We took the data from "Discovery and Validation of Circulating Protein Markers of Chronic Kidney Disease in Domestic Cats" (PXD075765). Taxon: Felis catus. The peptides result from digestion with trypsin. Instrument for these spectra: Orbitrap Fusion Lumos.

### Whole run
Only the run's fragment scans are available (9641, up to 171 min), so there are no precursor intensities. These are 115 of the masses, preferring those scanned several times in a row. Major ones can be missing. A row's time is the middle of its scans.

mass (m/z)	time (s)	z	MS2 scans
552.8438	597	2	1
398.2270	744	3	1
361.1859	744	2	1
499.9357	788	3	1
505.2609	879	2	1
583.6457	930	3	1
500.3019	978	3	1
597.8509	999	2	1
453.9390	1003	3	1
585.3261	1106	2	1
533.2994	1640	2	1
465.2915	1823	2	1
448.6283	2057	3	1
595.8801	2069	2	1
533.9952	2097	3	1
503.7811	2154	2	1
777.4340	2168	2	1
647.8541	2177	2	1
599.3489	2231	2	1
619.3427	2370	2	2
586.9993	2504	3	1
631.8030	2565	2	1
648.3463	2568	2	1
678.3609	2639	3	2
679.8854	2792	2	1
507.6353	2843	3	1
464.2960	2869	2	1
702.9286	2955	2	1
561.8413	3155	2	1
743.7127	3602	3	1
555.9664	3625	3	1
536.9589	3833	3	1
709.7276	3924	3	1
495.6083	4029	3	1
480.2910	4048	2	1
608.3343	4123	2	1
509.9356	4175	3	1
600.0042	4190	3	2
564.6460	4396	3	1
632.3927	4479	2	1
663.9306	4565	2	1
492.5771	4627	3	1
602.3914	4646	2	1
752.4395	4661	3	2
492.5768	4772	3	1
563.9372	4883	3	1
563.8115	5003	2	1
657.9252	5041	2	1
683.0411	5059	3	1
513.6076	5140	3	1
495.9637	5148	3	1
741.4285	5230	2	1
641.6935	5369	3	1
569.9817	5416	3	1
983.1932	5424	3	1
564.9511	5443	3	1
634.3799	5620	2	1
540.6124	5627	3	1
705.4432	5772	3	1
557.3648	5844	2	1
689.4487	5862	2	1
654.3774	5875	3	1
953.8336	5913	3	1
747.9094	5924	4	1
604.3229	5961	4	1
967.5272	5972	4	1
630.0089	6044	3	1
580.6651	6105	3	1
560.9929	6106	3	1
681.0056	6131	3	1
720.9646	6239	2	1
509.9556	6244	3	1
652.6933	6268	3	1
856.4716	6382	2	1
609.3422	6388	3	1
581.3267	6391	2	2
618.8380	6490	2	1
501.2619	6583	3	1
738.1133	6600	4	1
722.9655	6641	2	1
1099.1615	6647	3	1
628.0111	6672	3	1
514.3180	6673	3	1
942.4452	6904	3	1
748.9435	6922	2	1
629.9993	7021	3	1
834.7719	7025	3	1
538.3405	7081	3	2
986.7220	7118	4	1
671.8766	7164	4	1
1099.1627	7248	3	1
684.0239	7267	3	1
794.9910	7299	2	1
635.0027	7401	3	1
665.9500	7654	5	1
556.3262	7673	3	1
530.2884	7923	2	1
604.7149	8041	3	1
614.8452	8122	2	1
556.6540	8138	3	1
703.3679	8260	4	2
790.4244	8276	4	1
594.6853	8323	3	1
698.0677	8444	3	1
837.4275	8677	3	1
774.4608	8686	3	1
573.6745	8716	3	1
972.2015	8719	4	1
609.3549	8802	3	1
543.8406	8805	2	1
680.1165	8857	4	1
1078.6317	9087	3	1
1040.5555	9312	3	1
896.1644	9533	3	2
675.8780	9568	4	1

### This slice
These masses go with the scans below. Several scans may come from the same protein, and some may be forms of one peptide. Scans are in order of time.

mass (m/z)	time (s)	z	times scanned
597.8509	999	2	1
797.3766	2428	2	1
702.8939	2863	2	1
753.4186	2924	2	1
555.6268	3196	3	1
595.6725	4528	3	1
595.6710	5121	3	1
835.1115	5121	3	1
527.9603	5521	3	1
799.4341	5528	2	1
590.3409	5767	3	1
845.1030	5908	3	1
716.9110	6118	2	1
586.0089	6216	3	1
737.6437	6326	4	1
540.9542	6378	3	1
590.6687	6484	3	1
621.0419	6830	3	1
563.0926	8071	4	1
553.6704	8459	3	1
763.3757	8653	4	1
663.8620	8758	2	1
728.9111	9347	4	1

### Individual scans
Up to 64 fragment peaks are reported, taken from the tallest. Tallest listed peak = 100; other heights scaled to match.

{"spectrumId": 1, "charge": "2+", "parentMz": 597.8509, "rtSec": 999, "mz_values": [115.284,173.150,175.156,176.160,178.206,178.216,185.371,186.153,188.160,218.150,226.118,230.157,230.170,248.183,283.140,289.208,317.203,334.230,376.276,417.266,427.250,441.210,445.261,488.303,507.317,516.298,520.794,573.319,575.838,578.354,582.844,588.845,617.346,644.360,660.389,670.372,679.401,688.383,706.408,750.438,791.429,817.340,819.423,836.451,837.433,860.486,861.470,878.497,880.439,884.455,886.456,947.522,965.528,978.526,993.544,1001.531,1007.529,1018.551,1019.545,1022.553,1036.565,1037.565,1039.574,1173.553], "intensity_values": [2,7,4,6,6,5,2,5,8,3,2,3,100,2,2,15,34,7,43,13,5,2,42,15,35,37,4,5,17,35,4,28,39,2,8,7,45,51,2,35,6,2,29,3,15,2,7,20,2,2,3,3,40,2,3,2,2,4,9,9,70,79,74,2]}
Sequence: [+229.1629]-SQATAMK[+229.1629] (99%)
Source protein: Vitellogenin domain-containing protein (APOB, A0ABI7X5H2)
Fragment annotation: {"230.17": "intact tag", "289.21": "a1", "317.20": "b1", "376.28": "y1", "417.27": "a2", "427.25": "b2-18", "445.26": "b2", "488.30": "a3", "507.32": "y2", "516.30": "b3", "578.35": "y3", "588.85": "parent-18^2+", "617.35": "b4", "660.39": "a5", "670.37": "b5-18", "679.40": "y4", "688.38": "b5", "750.44": "y5", "791.43": "a6", "819.42": "b6", "860.49": "y6-18", "861.47": "y6-17", "878.50": "y6"}

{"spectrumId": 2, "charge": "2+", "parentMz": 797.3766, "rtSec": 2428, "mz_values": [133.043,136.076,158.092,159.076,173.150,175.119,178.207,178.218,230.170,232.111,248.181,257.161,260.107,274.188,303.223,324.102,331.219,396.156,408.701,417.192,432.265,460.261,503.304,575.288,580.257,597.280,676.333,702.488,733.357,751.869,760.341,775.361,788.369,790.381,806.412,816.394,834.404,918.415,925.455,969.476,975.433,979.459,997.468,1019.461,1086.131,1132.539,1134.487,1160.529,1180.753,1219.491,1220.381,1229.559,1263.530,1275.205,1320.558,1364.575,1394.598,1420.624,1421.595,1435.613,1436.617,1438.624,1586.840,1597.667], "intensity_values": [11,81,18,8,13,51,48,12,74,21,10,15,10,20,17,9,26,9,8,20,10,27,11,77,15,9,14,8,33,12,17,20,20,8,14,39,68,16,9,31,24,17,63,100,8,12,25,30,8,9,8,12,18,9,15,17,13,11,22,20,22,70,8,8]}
Sequence: [+229.1629]-TEDTGTYYC[+57.0215]VR (99%)
Source protein: a variant or close relative of Ig-like domain-containing protein (A0ABI7Y1J8)
Fragment annotation: {"133.04": "immonium C(cam)", "136.08": "immonium Y", "158.09": "y1-17", "159.08": "internal-TG", "175.12": "y1", "230.17": "intact tag", "232.11": "internal-C[+57.0215]V-28", "257.16": "y2-17", "260.11": "internal-C[+57.0215]V", "274.19": "y2", "303.22": "a1", "324.10": "internal-YC[+57.0215]", "331.22": "b1", "417.19": "y3-17", "432.27": "a2", "460.26": "b2", "575.29": "b3", "580.26": "y4-17", "597.28": "y4", "676.33": "b4", "733.36": "b5", "760.34": "y5", "788.37": "parent-18^2+", "806.41": "a6", "816.39": "b6-18", "834.40": "b6", "918.42": "y7", "969.48": "a7", "979.46": "b7-18", "997.47": "b7", "1019.46": "y8", "1132.54": "a8", "1134.49": "y9", "1160.53": "b8", "1263.53": "y10", "1320.56": "b9"}

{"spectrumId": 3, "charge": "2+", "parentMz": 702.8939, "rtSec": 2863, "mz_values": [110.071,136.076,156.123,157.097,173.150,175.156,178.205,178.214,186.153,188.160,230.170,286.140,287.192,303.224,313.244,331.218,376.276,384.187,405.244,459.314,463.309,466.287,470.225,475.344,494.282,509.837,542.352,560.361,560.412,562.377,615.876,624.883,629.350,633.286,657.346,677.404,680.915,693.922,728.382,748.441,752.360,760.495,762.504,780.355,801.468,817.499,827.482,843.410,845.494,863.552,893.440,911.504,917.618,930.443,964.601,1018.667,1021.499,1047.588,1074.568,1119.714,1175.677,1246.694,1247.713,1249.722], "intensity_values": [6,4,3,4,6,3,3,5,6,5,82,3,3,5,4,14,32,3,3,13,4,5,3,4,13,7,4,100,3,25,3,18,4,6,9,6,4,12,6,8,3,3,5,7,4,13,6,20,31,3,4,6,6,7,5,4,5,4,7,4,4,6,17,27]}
Sequence: [+229.1629]-TYYADSVK[+229.1629] (99%)
Source protein: a variant or close relative of Ig-like domain-containing protein (A0ABI7Y1J8)
Fragment annotation: {"136.08": "immonium Y", "230.17": "intact tag", "303.22": "a1", "331.22": "b1", "376.28": "y1", "466.29": "a2", "475.34": "y2", "494.28": "b2", "562.38": "y3", "629.35": "a3", "657.35": "b3", "677.40": "y4", "728.38": "b4", "748.44": "y5", "843.41": "b5", "911.50": "y6", "930.44": "b6", "1074.57": "y7"}

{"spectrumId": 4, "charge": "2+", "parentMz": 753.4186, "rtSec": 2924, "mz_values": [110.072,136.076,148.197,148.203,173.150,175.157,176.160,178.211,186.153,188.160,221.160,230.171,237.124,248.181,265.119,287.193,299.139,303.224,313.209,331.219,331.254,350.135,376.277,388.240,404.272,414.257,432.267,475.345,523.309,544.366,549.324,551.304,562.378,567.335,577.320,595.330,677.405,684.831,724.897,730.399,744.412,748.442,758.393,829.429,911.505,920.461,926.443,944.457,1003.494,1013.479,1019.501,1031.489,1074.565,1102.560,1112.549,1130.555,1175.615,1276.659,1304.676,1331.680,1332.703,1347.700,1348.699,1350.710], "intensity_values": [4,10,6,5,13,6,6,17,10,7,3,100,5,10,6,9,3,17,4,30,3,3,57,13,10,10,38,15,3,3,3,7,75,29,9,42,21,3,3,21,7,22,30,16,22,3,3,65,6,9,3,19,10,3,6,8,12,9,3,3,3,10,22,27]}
Against scan 3, the neutral mass is about 101.05 Da heavier. Recurring here: that scan's b1, y1, y2, y3, y4, y5, y6 and y7. Shifted by that mass: that scan's b2 to 595.33 (b3 here), b3 to 758.39 (b4 here), b4 to 829.43 (b5 here), b5 to 944.46 (b6 here), b6 to 1031.49 (b7 here).
Sequence: [+229.1629]-TTYYADSVK[+229.1629] (99%)
Source protein: a variant or close relative of Ig-like domain-containing protein (A0ABI7Y1J8)
Fragment annotation: {"136.08": "immonium Y", "230.17": "intact tag", "237.12": "internal-TY-28", "265.12": "internal-TY", "303.22": "a1", "331.22": "b1", "350.14": "internal-YAD", "376.28": "y1", "404.27": "a2", "414.26": "b2-18", "432.27": "b2", "475.35": "y2", "544.37": "y3-18", "562.38": "y3", "567.34": "a3", "577.32": "b3-18", "595.33": "b3", "677.41": "y4", "730.40": "a4", "744.41": "parent-18^2+", "748.44": "y5", "758.39": "b4", "829.43": "b5", "911.51": "y6", "926.44": "b6-18", "944.46": "b6", "1003.49": "a7", "1013.48": "b7-18", "1031.49": "b7", "1074.57": "y7", "1102.56": "a8", "1112.55": "b8-18", "1130.56": "b8", "1175.62": "y8"}

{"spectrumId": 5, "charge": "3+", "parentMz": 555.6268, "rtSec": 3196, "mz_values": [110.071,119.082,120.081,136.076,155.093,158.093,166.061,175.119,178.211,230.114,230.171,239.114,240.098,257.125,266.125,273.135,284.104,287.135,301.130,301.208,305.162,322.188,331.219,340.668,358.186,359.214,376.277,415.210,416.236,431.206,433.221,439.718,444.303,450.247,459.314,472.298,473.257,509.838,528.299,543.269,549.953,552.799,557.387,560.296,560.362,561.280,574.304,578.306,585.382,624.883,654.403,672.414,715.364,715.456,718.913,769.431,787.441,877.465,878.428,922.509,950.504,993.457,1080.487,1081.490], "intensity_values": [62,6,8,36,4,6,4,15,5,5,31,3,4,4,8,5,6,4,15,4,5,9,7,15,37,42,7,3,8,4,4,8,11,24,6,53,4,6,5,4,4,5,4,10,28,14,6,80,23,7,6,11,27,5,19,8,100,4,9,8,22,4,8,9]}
Sequence: [+229.1629]-EIISDYHQQFR (99%)
Source protein: Vitellogenin domain-containing protein (APOB, A0ABI7X5H2)
Fragment annotation: {"110.07": "immonium H", "120.08": "immonium F", "136.08": "immonium Y", "158.09": "y1-17", "175.12": "y1", "230.17": "intact tag", "257.13": "internal-QQ", "266.13": "internal-HQ", "273.14": "internal-YH-28", "301.13": "internal-YH", "305.16": "y2-17", "322.19": "y2", "331.22": "a1", "358.19": "y5^2+", "359.21": "b1", "431.21": "y6-17^2+", "433.22": "y3-17", "439.72": "y6^2+", "444.30": "a2", "450.25": "y3", "472.30": "b2", "549.95": "parent-17^3+", "557.39": "a3", "560.30": "y4-18", "561.28": "y4-17", "578.31": "y4", "585.38": "b3", "654.40": "b4-18", "672.41": "b4", "715.36": "y5", "769.43": "b5-18", "787.44": "b5", "878.43": "y6", "922.51": "a6", "950.50": "b6", "993.46": "y7", "1080.49": "y8", "1081.49": "y8 isotope"}

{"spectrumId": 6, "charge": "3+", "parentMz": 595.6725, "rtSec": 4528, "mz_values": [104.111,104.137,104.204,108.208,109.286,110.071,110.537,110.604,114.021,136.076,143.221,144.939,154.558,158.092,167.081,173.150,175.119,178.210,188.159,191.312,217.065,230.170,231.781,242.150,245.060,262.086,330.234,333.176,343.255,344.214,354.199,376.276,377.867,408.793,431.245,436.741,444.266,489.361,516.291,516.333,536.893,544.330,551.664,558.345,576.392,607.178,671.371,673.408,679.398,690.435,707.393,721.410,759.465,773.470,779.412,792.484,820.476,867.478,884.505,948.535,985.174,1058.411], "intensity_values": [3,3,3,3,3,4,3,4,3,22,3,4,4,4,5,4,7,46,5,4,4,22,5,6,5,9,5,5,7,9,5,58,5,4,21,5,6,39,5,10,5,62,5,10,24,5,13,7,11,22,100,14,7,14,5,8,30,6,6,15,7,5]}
Sequence: [+229.1629]-NTVYLQM[+15.9949]NSLK[+229.1629] (99%)
Source protein: a variant or close relative of Ig-like domain-containing protein (A0ABI7Y1J8)
Fragment annotation: {"136.08": "immonium Y", "230.17": "intact tag", "242.15": "internal-LQ", "262.09": "internal-M[+15.9949]N", "344.21": "b1", "376.28": "y1", "489.36": "y2", "516.33": "a3", "544.33": "b3", "576.39": "y3", "673.41": "y4-17", "679.40": "a4", "690.44": "y4", "707.39": "b4", "773.47": "y5-64", "792.48": "a5", "820.48": "b5", "948.54": "b6"}

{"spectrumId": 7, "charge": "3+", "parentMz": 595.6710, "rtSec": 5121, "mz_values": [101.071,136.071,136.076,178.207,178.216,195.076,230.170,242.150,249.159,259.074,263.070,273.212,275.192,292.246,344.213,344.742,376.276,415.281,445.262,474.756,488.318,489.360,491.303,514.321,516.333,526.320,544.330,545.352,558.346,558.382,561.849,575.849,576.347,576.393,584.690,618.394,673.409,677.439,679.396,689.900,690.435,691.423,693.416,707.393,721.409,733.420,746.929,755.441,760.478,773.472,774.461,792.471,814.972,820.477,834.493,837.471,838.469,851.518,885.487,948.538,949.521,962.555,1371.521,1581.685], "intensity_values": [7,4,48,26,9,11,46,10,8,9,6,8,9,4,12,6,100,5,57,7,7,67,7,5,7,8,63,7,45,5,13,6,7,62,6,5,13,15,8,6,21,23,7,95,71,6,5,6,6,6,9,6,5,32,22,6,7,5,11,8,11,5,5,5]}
The same precursor as scan 6, but 10 min later. Shared peaks include that scan's b3, b4, b5, b6, y1, y2, y3 and y4.
Sequence: [+229.1629]-NTVYLQM[+15.9949]NSLK[+229.1629] (98%)
Source protein: a variant or close relative of Ig-like domain-containing protein (A0ABI7Y1J8)
Fragment annotation: {"101.07": "immonium Q", "136.08": "immonium Y", "230.17": "intact tag", "242.15": "internal-LQ", "344.21": "b1", "376.28": "y1", "445.26": "b2", "474.76": "y6-17^2+", "489.36": "y2", "516.33": "a3", "526.32": "b3-18", "544.33": "b3", "558.38": "y3-18", "576.39": "y3", "673.41": "y4-17", "679.40": "a4", "690.44": "y4", "707.39": "b4", "773.47": "y5-64", "820.48": "b5", "837.47": "y5", "838.47": "y5 isotope", "948.54": "b6"}

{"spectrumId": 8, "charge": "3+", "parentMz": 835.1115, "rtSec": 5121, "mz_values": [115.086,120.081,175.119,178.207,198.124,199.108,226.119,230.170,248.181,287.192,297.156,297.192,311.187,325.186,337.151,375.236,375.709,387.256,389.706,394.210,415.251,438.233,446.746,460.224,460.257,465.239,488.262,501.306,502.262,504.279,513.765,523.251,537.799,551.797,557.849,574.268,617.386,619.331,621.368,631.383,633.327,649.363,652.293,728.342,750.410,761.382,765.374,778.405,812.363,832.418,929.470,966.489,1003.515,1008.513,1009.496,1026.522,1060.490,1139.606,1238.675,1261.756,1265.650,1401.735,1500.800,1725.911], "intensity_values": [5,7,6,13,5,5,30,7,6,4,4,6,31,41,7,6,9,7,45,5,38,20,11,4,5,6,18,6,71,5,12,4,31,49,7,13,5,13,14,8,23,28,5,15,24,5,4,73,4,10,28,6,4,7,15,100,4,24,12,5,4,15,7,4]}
Sequence: [+229.1629]-GQPHEPQVYVLPPAQEELSR (99%)
Source protein: a variant or close relative of Ig-like domain-containing protein (A0ABI7Y1J8)
Fragment annotation: {"175.12": "y1", "198.12": "internal-QP-28", "226.12": "internal-QP", "230.17": "intact tag", "287.19": "b1", "297.16": "internal-PAQ", "325.19": "b4^2+", "375.24": "y3", "387.26": "a2", "389.71": "b5^2+", "394.21": "internal-PPAQ", "415.25": "b2", "438.23": "b6^2+", "465.24": "y8^2+", "502.26": "b7^2+", "504.28": "y4", "513.77": "y9^2+", "523.25": "internal-PPAQE", "551.80": "b8^2+", "621.37": "a4", "633.33": "y5", "649.36": "b4", "652.29": "internal-PPAQEE", "750.41": "a5", "761.38": "y6", "778.41": "b5", "832.42": "y7", "929.47": "y8", "1003.52": "b7", "1008.51": "y9-18", "1009.50": "y9-17", "1026.52": "y9", "1139.61": "y10", "1238.68": "y11", "1265.65": "b9", "1401.74": "y12", "1500.80": "y13", "1725.91": "y15"}

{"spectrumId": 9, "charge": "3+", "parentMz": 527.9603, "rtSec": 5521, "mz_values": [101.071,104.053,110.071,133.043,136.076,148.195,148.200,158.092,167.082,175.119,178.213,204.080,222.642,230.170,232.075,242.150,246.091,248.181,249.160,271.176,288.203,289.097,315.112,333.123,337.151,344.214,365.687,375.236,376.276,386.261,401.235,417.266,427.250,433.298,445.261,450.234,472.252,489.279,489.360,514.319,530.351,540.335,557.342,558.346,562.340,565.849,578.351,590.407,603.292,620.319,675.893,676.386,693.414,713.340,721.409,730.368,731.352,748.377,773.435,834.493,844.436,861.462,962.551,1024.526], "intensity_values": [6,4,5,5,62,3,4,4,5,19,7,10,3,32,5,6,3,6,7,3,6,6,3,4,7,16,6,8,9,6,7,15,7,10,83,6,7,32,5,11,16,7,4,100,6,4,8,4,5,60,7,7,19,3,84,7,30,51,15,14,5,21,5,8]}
Sequence: [+229.1629]-NTLYLQMNSLR (99%)
Source protein: a variant or close relative of Ig-like domain-containing protein (A0ABI7Y1J8)
Fragment annotation: {"101.07": "immonium Q", "104.05": "immonium M", "136.08": "immonium Y", "158.09": "y1-17", "175.12": "y1", "230.17": "intact tag", "242.15": "internal-LQ", "246.09": "internal-MN", "271.18": "y2-17", "288.20": "y2", "315.11": "internal-MNS-18", "333.12": "internal-MNS", "344.21": "b1", "365.69": "y6-18^2+", "375.24": "y3", "417.27": "a2", "427.25": "b2-18", "445.26": "b2", "472.25": "y4-17", "489.28": "y4", "530.35": "a3", "540.34": "b3-18", "558.35": "b3", "603.29": "y5-17", "620.32": "y5", "693.41": "a4", "721.41": "b4", "730.37": "y6-18", "731.35": "y6-17", "748.38": "y6", "834.49": "b5", "844.44": "y7-17", "861.46": "y7", "962.55": "b6", "1024.53": "y8"}

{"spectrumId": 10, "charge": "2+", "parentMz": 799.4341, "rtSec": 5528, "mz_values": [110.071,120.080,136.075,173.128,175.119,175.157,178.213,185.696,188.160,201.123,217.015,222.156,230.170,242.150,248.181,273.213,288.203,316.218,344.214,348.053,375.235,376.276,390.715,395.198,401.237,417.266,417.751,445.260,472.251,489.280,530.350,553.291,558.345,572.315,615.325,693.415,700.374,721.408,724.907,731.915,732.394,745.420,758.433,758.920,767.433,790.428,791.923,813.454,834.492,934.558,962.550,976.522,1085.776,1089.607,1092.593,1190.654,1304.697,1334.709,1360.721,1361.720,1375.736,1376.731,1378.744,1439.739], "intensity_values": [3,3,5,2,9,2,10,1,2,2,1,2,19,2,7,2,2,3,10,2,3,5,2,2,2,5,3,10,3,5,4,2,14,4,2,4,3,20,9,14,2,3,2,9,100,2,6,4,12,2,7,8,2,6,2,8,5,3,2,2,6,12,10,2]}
Compared with scan 9, the neutral mass is about 15.99 Da heavier. Shared peaks include scan 9's b3, b4, b5, b6, y1, y2, y3 and y4.
Sequence: [+229.1629]-NTLYLQM[+15.9949]NSLR (99%)
Source protein: a variant or close relative of Ig-like domain-containing protein (A0ABI7Y1J8)
Fragment annotation: {"136.08": "immonium Y", "175.12": "y1", "230.17": "intact tag", "288.20": "y2", "316.22": "a1", "344.21": "b1", "375.24": "y3", "417.27": "a2", "445.26": "b2", "472.25": "y4-17", "489.28": "y4", "530.35": "a3", "558.35": "b3", "572.32": "y5-64", "693.42": "a4", "700.37": "y6-64", "721.41": "b4", "767.43": "parent-64^2+", "790.43": "parent-18^2+", "813.45": "y7-64", "834.49": "b5", "934.56": "a6", "962.55": "b6", "976.52": "y8-64", "1089.61": "y9-64", "1190.65": "y10-64"}

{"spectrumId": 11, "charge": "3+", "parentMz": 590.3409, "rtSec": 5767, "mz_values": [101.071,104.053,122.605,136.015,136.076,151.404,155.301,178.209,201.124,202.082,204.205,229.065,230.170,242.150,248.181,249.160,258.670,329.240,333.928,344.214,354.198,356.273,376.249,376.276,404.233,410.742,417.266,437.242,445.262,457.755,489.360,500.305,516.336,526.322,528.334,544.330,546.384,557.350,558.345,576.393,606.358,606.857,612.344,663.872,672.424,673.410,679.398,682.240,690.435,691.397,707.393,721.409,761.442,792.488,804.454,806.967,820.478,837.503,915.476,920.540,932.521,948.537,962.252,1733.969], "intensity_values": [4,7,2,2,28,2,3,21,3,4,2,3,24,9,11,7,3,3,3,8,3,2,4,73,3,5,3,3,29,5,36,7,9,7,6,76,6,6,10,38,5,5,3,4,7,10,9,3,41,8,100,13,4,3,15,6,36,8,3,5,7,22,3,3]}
Compared with scan 7, this peptide measures about 15.99 Da lighter. Shared peaks include that scan's b3, b4, b5, b6, y1, y2, y3 and y4.
Sequence: [+229.1629]-NTVYLQMNSLK[+229.1629] (99%)
Source protein: a variant or close relative of Ig-like domain-containing protein (A0ABI7Y1J8)
Fragment annotation: {"101.07": "immonium Q", "104.05": "immonium M", "136.08": "immonium Y", "201.12": "internal-TV", "202.08": "internal-NS", "230.17": "intact tag", "242.15": "internal-LQ", "344.21": "b1", "376.28": "y1", "417.27": "a2", "445.26": "b2", "489.36": "y2", "516.34": "a3", "526.32": "b3-18", "544.33": "b3", "576.39": "y3", "672.42": "y4-18", "673.41": "y4-17", "679.40": "a4", "690.44": "y4", "707.39": "b4", "792.49": "a5", "804.45": "y5-17", "820.48": "b5", "920.54": "a6", "948.54": "b6"}

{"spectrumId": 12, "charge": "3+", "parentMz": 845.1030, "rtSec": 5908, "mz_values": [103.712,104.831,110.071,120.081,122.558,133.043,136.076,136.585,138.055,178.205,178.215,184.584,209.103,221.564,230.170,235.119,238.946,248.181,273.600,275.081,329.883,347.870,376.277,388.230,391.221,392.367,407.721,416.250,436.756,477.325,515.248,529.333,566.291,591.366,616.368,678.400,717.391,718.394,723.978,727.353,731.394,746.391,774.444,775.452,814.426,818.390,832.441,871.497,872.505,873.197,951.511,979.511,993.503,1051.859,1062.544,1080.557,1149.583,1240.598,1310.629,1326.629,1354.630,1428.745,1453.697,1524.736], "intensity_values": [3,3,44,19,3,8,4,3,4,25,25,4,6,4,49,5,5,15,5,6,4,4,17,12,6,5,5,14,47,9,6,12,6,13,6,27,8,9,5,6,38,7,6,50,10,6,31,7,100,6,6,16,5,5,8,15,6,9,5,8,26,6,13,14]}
Sequence: [+229.1629]-WLSDTFTC[+57.0215]NVAHPPSNTK[+229.1629] (99%)
Source protein: a variant or close relative of Ig-like domain-containing protein (A0ABI7Y1J8)
Fragment annotation: {"110.07": "immonium H", "120.08": "immonium F", "133.04": "immonium C(cam)", "209.10": "internal-AH", "230.17": "intact tag", "235.12": "internal-HP", "275.08": "internal-C[+57.0215]N", "376.28": "y1", "388.23": "y5^2+", "416.25": "b1", "436.76": "y6^2+", "477.33": "y2", "529.33": "b2", "591.37": "y3", "616.37": "b3", "678.40": "y4", "731.39": "b4", "775.45": "y5", "814.43": "b5-18", "832.44": "b5", "872.51": "y6", "951.51": "a6", "979.51": "b6", "1062.54": "b7-18", "1080.56": "b7", "1240.60": "b8", "1326.63": "a9", "1354.63": "b9", "1453.70": "b10", "1524.74": "b11"}

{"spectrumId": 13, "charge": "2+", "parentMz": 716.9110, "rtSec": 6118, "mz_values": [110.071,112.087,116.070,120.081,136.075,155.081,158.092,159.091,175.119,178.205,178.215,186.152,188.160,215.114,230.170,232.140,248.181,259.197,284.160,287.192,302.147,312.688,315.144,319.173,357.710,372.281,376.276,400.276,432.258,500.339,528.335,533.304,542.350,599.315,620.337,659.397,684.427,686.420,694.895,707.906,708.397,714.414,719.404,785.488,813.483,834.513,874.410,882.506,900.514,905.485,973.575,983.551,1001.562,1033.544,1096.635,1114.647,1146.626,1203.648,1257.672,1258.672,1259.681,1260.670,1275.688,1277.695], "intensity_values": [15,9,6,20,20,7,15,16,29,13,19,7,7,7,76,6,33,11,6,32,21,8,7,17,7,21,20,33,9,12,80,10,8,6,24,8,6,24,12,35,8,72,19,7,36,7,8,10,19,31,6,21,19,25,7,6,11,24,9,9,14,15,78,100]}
Sequence: [+229.1629]-GLQWVSTISGR (99%)
Source protein: a variant or close relative of Ig-like domain-containing protein (A0ABI7Y1J8)
Fragment annotation: {"112.09": "immonium R-17", "158.09": "y1-17", "159.09": "immonium W", "175.12": "y1", "215.11": "y2-17", "230.17": "intact tag", "232.14": "y2", "259.20": "a1", "287.19": "b1", "302.15": "y3-17", "315.14": "internal-QW", "319.17": "y3", "372.28": "a2", "400.28": "b2", "432.26": "y4", "500.34": "a3", "528.34": "b3", "533.30": "y5", "620.34": "y6", "686.42": "a4", "707.91": "parent-18^2+", "708.40": "parent-17^2+", "714.41": "b4", "719.40": "y7", "785.49": "a5", "813.48": "b5", "882.51": "b6-18", "900.51": "b6", "905.49": "y8", "983.55": "b7-18", "1001.56": "b7", "1033.54": "y9", "1096.64": "b8-18", "1114.65": "b8", "1146.63": "y10"}

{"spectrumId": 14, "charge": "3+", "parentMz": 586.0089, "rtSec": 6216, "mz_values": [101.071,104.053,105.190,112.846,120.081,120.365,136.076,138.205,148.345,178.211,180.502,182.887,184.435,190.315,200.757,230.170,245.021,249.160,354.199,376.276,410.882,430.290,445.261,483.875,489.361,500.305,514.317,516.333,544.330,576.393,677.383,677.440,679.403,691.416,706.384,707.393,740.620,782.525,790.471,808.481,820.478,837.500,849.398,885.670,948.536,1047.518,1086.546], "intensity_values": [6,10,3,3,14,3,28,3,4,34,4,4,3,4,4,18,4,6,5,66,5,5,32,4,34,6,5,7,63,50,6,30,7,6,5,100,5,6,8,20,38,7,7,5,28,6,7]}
Sequence: [+229.1629]-NTVYLQMTSLK[+229.1629] (99%)
Source protein: a variant or close relative of Ig-like domain-containing protein (A0ABI7Y1J8)
Fragment annotation: {"101.07": "immonium Q", "104.05": "immonium M", "136.08": "immonium Y", "230.17": "intact tag", "376.28": "y1", "445.26": "b2", "489.36": "y2", "516.33": "a3", "544.33": "b3", "576.39": "y3", "677.44": "y4", "679.40": "a4", "707.39": "b4", "790.47": "y5-18", "808.48": "y5", "820.48": "b5", "948.54": "b6"}

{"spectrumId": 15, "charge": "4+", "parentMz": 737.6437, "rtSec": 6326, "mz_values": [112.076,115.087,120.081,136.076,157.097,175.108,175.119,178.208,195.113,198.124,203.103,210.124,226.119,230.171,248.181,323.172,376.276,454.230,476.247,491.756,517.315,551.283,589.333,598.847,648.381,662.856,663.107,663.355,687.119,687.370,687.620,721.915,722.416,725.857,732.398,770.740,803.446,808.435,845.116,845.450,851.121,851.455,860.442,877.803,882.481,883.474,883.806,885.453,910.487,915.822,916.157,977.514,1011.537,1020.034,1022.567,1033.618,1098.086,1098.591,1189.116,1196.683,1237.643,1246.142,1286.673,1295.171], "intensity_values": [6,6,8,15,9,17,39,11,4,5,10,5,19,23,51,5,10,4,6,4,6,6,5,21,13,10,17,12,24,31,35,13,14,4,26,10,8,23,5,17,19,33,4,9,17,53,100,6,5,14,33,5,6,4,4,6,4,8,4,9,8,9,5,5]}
Sequence: [+229.1629]-TTPPQLDSDGTYFVYSK[+229.1629]LSVDR (90%)
Source protein: a variant or close relative of Ig-like domain-containing protein (A0ABI7Y1J8)
Fragment annotation: {"120.08": "immonium F", "136.08": "immonium Y", "175.12": "y1", "195.11": "y3^2+", "230.17": "intact tag", "323.17": "internal-PPQ", "454.23": "internal-PQLD", "476.25": "y4", "517.32": "y7^2+", "551.28": "internal-PPQLD", "589.33": "y5", "598.85": "y8^2+", "648.38": "y9^2+", "721.92": "y10^2+", "722.42": "y10^2+ isotope", "803.45": "y11^2+", "845.45": "y12-17^2+", "882.48": "y13^2+", "1033.62": "y7", "1196.68": "y8"}

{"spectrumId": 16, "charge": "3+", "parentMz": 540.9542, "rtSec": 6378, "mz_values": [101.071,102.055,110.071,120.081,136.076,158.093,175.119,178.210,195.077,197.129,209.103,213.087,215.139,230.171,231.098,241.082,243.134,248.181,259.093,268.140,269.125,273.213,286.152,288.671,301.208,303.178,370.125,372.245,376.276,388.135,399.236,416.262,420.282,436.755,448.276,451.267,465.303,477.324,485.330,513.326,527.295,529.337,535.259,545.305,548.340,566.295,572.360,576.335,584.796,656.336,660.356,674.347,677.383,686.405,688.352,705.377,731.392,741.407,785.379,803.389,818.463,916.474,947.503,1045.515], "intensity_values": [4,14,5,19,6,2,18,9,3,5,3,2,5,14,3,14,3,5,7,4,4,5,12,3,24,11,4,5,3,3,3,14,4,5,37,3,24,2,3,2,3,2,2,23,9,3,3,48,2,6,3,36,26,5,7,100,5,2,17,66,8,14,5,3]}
Sequence: [+229.1629]-AFQEIEEEIQR (99%)
Source protein: Vitellogenin domain-containing protein (APOB, A0ABI7X5H2)
Fragment annotation: {"101.07": "immonium Q", "102.06": "immonium E", "120.08": "immonium F", "158.09": "y1-17", "175.12": "y1", "215.14": "internal-EI-28", "230.17": "intact tag", "231.10": "internal-EE-28", "241.08": "internal-EE-18", "243.13": "internal-EI", "259.09": "internal-EE", "273.21": "a1", "286.15": "y2-17", "301.21": "b1", "303.18": "y2", "370.13": "internal-EEE-18", "388.14": "internal-EEE", "399.24": "y3-17", "416.26": "y3", "420.28": "a2", "448.28": "b2", "527.30": "y4-18", "545.31": "y4", "548.34": "a3", "576.34": "b3", "656.34": "y5-18", "674.35": "y5", "677.38": "a4", "688.35": "b4-17", "705.38": "b4", "785.38": "y6-18", "803.39": "y6", "818.46": "b5", "916.47": "y7", "947.50": "b6", "1045.52": "y8"}

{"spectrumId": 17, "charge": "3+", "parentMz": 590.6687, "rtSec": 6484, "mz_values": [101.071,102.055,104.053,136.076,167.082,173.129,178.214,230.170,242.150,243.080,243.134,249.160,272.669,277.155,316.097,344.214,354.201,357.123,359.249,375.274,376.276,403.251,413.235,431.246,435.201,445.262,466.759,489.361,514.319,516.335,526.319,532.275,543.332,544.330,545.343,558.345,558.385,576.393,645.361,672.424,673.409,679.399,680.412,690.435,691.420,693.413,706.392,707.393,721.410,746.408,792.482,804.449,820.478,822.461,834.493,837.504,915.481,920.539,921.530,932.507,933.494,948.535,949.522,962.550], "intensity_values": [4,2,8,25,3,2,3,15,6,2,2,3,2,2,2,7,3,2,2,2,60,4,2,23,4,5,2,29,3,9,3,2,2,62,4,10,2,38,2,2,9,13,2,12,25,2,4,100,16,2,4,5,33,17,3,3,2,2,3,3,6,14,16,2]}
Compared with scan 11, this peptide measures about 0.98 Da heavier. Recurring here: that scan's b2, b3, b4, b5, b6, y1, y2 and y3. Shifted by that mass: that scan's y4 to 691.42.
Sequence: [+229.1629]-NTVYLQMN[+0.9840]SLK[+229.1629] (98%)
Source protein: a variant or close relative of Ig-like domain-containing protein (A0ABI7Y1J8)
Fragment annotation: {"101.07": "immonium Q", "104.05": "immonium M", "136.08": "immonium Y", "230.17": "intact tag", "242.15": "internal-LQ", "249.16": "internal-YL-28", "277.16": "internal-YL", "344.21": "b1", "359.25": "y1-17", "376.28": "y1", "445.26": "b2", "466.76": "y6-18^2+", "489.36": "y2", "516.34": "a3", "526.32": "b3-18", "544.33": "b3", "558.39": "y3-18", "576.39": "y3", "673.41": "y4-18", "679.40": "a4", "691.42": "y4", "707.39": "b4", "792.48": "a5", "804.45": "y5-18", "820.48": "b5", "822.46": "y5", "920.54": "a6", "932.51": "y6-18", "933.49": "y6-17", "948.54": "b6"}

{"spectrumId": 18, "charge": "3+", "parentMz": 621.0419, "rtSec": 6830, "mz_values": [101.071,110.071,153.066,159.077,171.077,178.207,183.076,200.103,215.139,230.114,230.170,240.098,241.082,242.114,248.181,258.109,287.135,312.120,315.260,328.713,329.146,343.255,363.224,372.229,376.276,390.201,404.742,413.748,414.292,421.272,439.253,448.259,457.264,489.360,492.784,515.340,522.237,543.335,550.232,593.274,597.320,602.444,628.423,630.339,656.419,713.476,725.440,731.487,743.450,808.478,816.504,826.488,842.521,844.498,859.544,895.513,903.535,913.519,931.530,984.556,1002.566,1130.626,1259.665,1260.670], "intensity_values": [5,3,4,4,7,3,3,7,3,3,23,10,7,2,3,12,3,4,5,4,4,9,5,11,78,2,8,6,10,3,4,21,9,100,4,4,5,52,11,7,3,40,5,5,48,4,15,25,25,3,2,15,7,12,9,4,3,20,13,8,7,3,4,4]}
Sequence: [+229.1629]-IAELSTSAQEIIK[+229.1629] (99%)
Source protein: Vitellogenin domain-containing protein (APOB, A0ABI7X5H2)
Fragment annotation: {"101.07": "immonium Q", "159.08": "internal-SA", "200.10": "internal-AQ", "230.11": "internal-QE-28", "230.17": "intact tag", "240.10": "internal-QE-18", "258.11": "internal-QE", "287.14": "internal-SAQ", "315.26": "a1", "329.15": "internal-AQE", "343.26": "b1", "376.28": "y1", "414.29": "b2", "421.27": "y5-18^2+", "489.36": "y2", "515.34": "a3", "543.34": "b3", "602.44": "y3", "628.42": "a4", "656.42": "b4", "713.48": "y4-18", "725.44": "b5-18", "731.49": "y4", "743.45": "b5", "816.50": "a6", "826.49": "b6-18", "842.52": "y5-17", "844.50": "b6", "859.54": "y5", "903.54": "a7", "913.52": "b7-18", "931.53": "b7", "984.56": "b8-18", "1002.57": "b8", "1130.63": "b9", "1259.67": "b10", "1260.67": "b10 isotope"}

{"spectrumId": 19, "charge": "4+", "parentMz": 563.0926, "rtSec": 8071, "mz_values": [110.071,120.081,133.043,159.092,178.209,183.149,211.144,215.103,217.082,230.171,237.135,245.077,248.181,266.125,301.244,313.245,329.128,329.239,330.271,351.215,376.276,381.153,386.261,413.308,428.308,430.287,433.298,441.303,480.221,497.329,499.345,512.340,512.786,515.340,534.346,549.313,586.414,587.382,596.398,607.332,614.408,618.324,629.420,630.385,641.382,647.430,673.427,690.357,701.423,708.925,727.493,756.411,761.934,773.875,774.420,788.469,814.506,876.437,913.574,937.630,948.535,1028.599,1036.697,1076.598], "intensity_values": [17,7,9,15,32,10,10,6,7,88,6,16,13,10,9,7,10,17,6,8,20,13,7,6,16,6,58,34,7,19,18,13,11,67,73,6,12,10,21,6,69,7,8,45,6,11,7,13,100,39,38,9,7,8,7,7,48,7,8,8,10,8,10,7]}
Sequence: [+229.1629]-VVSVLPIVHQDWLTGK[+229.1629] (99%)
Source protein: a variant or close relative of Ig-like domain-containing protein (A0ABI7Y1J8)
Fragment annotation: {"110.07": "immonium H", "159.09": "immonium W", "183.15": "internal-LP-28", "211.14": "internal-LP", "230.17": "intact tag", "237.14": "internal-VH", "266.13": "internal-HQ", "301.24": "a1", "329.24": "b1", "376.28": "y1", "381.15": "internal-HQD", "428.31": "b2", "433.30": "y2", "480.22": "internal-VHQD", "497.33": "b3-18", "515.34": "b3", "534.35": "y3", "586.41": "a4", "587.38": "b9^2+", "596.40": "b4-18", "607.33": "y8^2+", "614.41": "b4", "629.42": "y4-18", "647.43": "y4", "690.36": "internal-PIVHQD", "708.93": "b11^2+", "727.49": "b5", "761.93": "y11^2+", "937.63": "b7", "948.54": "y6", "1036.70": "b8", "1076.60": "y7"}

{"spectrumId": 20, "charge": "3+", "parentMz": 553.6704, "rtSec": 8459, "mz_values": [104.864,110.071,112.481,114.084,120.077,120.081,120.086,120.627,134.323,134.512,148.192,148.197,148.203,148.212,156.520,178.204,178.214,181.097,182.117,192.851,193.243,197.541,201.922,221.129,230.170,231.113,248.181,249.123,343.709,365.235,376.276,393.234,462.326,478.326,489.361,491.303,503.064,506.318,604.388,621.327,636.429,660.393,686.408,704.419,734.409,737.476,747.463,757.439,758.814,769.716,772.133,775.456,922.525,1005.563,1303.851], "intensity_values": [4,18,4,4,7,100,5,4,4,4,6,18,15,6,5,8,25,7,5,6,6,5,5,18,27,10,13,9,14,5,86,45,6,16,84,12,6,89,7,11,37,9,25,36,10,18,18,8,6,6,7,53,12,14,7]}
Sequence: [+229.1629]-YIPTAFTFLK[+229.1629] (99%)
Source protein: Vitellogenin domain-containing protein (APOB, A0ABI7X5H2)
Fragment annotation: {"120.08": "immonium F", "221.13": "internal-FT-28", "230.17": "intact tag", "231.11": "internal-FT-18", "249.12": "internal-FT", "365.24": "a1", "376.28": "y1", "393.23": "b1", "478.33": "a2", "489.36": "y2", "506.32": "b2", "636.43": "y3", "686.41": "b4-18", "704.42": "b4", "737.48": "y4", "747.46": "a5", "757.44": "b5-18", "775.46": "b5", "922.53": "b6", "1005.56": "b7-18"}

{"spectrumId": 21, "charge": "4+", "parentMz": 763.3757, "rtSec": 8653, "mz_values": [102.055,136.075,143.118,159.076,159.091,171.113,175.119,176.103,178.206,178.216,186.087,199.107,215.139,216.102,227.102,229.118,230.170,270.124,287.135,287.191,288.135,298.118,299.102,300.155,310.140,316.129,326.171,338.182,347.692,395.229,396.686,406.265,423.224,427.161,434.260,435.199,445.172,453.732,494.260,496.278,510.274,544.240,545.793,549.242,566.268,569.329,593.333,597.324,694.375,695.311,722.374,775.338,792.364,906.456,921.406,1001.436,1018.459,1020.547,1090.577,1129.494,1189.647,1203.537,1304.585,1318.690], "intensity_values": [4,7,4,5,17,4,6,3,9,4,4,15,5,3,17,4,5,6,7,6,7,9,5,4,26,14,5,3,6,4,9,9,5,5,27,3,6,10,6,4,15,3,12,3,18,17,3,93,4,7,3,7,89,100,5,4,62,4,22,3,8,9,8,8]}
Sequence: [+229.1629]-GFYPPDIAVEWEITGQPEPENNYR (99%)
Source protein: a variant or close relative of Ig-like domain-containing protein (A0ABI7Y1J8)
Fragment annotation: {"102.06": "immonium E", "136.08": "immonium Y", "143.12": "internal-AV-28", "159.08": "internal-TG", "159.09": "immonium W", "171.11": "internal-AV", "175.12": "y1", "186.09": "internal-GQ", "199.11": "internal-PE-28", "215.14": "internal-IT", "227.10": "internal-PE", "229.12": "internal-DI", "230.17": "intact tag", "287.14": "internal-TGQ", "287.19": "b1", "288.14": "internal-EW-28", "298.12": "internal-EW-18", "300.16": "internal-DIA", "310.14": "internal-PPD", "316.13": "internal-EW", "326.17": "internal-PDI", "338.18": "y2", "396.69": "y6^2+", "406.27": "a2", "423.22": "internal-PPDI", "427.16": "internal-EWE-18", "434.26": "b2", "435.20": "y3-17", "445.17": "internal-EWE", "494.26": "internal-PPDIA", "496.28": "internal-PDIAV", "544.24": "internal-VEWE", "549.24": "y4-17", "566.27": "y4", "569.33": "a3", "593.33": "internal-PPDIAV", "597.32": "b3", "694.38": "b4", "695.31": "y5", "775.34": "y6-17", "792.36": "y6", "906.46": "b6", "921.41": "y7", "1001.44": "y8-17", "1018.46": "y8", "1090.58": "b8", "1129.49": "y9-17", "1189.65": "b9", "1203.54": "y10", "1304.59": "y11", "1318.69": "b10"}

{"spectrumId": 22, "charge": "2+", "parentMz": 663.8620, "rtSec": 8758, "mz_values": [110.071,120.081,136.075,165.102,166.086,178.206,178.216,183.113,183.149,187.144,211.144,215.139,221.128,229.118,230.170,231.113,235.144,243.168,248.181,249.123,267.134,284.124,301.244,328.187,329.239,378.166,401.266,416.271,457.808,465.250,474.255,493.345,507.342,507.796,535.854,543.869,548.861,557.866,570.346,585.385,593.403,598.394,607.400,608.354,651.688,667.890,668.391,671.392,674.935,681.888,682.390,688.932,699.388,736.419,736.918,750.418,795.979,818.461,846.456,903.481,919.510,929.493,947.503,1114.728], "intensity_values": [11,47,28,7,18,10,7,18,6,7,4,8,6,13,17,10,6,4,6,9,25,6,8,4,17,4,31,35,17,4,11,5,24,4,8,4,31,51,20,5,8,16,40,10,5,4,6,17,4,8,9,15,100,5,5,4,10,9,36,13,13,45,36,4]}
Sequence: [+229.1629]-VSPGEFTITF (99%)
Source protein: Vitellogenin domain-containing protein (APOB, A0ABI7X5H2)
Fragment annotation: {"120.08": "immonium F", "166.09": "y1", "187.14": "internal-TI-28", "215.14": "internal-TI", "230.17": "intact tag", "249.12": "y2-18", "267.13": "y2", "284.12": "internal-PGE", "301.24": "a1", "329.24": "b1", "378.17": "internal-EFT", "416.27": "b2", "570.35": "b4", "671.39": "a5", "699.39": "b5", "818.46": "a6", "846.46": "b6", "919.51": "a7", "929.49": "b7-18", "947.50": "b7"}

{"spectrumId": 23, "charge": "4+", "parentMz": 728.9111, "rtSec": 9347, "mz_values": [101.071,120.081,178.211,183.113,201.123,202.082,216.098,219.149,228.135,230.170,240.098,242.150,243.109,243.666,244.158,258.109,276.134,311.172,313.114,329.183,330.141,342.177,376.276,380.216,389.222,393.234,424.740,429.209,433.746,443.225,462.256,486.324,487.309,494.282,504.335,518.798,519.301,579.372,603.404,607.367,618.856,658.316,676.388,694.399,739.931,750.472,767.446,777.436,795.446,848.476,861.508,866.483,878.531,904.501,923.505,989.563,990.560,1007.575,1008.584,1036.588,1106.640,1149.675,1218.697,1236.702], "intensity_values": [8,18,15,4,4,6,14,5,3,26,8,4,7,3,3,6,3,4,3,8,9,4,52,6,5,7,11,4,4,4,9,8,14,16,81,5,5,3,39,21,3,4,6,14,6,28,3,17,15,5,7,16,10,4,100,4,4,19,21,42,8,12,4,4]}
Sequence: [+229.1629]-YTISTAGLISQLSNQVEQFVQK[+229.1629] (99%)
Source protein: Vitellogenin domain-containing protein (APOB, A0ABI7X5H2)
Fragment annotation: {"101.07": "immonium Q", "120.08": "immonium F", "183.11": "internal-IS-18", "201.12": "internal-IS", "202.08": "internal-SN", "216.10": "internal-SQ", "228.14": "internal-QV", "230.17": "intact tag", "240.10": "internal-EQ-18", "242.15": "internal-QL", "243.11": "internal-NQ", "244.16": "y2-17^2+", "258.11": "internal-EQ", "276.13": "internal-QF", "311.17": "internal-ISQ-18", "329.18": "internal-ISQ", "330.14": "internal-SNQ", "342.18": "internal-NQV", "376.28": "y1", "393.23": "b1", "429.21": "internal-SNQV", "443.23": "internal-QLSN", "486.32": "y2-18", "487.31": "y2-17", "494.28": "b2", "504.34": "y2", "579.37": "a3", "603.40": "y3", "607.37": "b3", "676.39": "b4-18", "694.40": "b4", "750.47": "y4", "767.45": "a5", "777.44": "b5-18", "795.45": "b5", "848.48": "b6-18", "861.51": "y5-17", "866.48": "b6", "878.53": "y5", "923.51": "b7", "989.56": "y6-18", "990.56": "y6-18 isotope", "1007.58": "y6", "1008.58": "y6 isotope", "1036.59": "b8", "1106.64": "y7", "1149.68": "b9", "1218.70": "b10-18", "1236.70": "b10"}

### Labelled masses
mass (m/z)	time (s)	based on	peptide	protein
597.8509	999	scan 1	[+229.1629]-SQATAMK[+229.1629]	APOB
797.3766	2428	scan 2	[+229.1629]-TEDTGTYYC[+57.0215]VR	a variant or close relative of Ig-like domain-containing protein (A0ABI7Y1J8)
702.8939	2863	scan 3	[+229.1629]-TYYADSVK[+229.1629]	a variant or close relative of Ig-like domain-containing protein (A0ABI7Y1J8)
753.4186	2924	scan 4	[+229.1629]-TTYYADSVK[+229.1629]	a variant or close relative of Ig-like domain-containing protein (A0ABI7Y1J8)
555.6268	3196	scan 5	[+229.1629]-EIISDYHQQFR	APOB
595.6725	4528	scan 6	[+229.1629]-NTVYLQM[+15.9949]NSLK[+229.1629]	a variant or close relative of Ig-like domain-containing protein (A0ABI7Y1J8)
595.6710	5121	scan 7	[+229.1629]-NTVYLQM[+15.9949]NSLK[+229.1629]	a variant or close relative of Ig-like domain-containing protein (A0ABI7Y1J8)
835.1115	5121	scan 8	[+229.1629]-GQPHEPQVYVLPPAQEELSR	a variant or close relative of Ig-like domain-containing protein (A0ABI7Y1J8)
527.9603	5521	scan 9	[+229.1629]-NTLYLQMNSLR	a variant or close relative of Ig-like domain-containing protein (A0ABI7Y1J8)
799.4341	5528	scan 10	[+229.1629]-NTLYLQM[+15.9949]NSLR	a variant or close relative of Ig-like domain-containing protein (A0ABI7Y1J8)
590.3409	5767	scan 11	[+229.1629]-NTVYLQMNSLK[+229.1629]	a variant or close relative of Ig-like domain-containing protein (A0ABI7Y1J8)
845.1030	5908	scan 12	[+229.1629]-WLSDTFTC[+57.0215]NVAHPPSNTK[+229.1629]	a variant or close relative of Ig-like domain-containing protein (A0ABI7Y1J8)
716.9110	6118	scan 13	[+229.1629]-GLQWVSTISGR	a variant or close relative of Ig-like domain-containing protein (A0ABI7Y1J8)
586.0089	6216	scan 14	[+229.1629]-NTVYLQMTSLK[+229.1629]	a variant or close relative of Ig-like domain-containing protein (A0ABI7Y1J8)
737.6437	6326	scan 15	[+229.1629]-TTPPQLDSDGTYFVYSK[+229.1629]LSVDR	a variant or close relative of Ig-like domain-containing protein (A0ABI7Y1J8)
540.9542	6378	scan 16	[+229.1629]-AFQEIEEEIQR	APOB
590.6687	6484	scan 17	[+229.1629]-NTVYLQMN[+0.9840]SLK[+229.1629]	a variant or close relative of Ig-like domain-containing protein (A0ABI7Y1J8)
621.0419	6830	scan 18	[+229.1629]-IAELSTSAQEIIK[+229.1629]	APOB
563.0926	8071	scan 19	[+229.1629]-VVSVLPIVHQDWLTGK[+229.1629]	a variant or close relative of Ig-like domain-containing protein (A0ABI7Y1J8)
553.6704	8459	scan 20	[+229.1629]-YIPTAFTFLK[+229.1629]	APOB
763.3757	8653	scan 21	[+229.1629]-GFYPPDIAVEWEITGQPEPENNYR	a variant or close relative of Ig-like domain-containing protein (A0ABI7Y1J8)
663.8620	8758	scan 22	[+229.1629]-VSPGEFTITF	APOB
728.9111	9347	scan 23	[+229.1629]-YTISTAGLISQLSNQVEQFVQK[+229.1629]	APOB

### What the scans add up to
- Scans 1, 5, 16, 18, 20, 22 and 23: 7 peptides of Vitellogenin domain-containing protein (APOB, A0ABI7X5H2). These scans cover residues 4186-4196, 4220-4229, 4301-4322, 4342-4372 and 4432-4441 of its 4441 residues.
- Scans 2, 3, 4, 6, 7, 8, 9, 10, 11, 12, 13, 14, 15, 17, 19 and 21: 12 peptides of Ig-like domain-containing protein (A0ABI7Y1J8) or of its close relatives.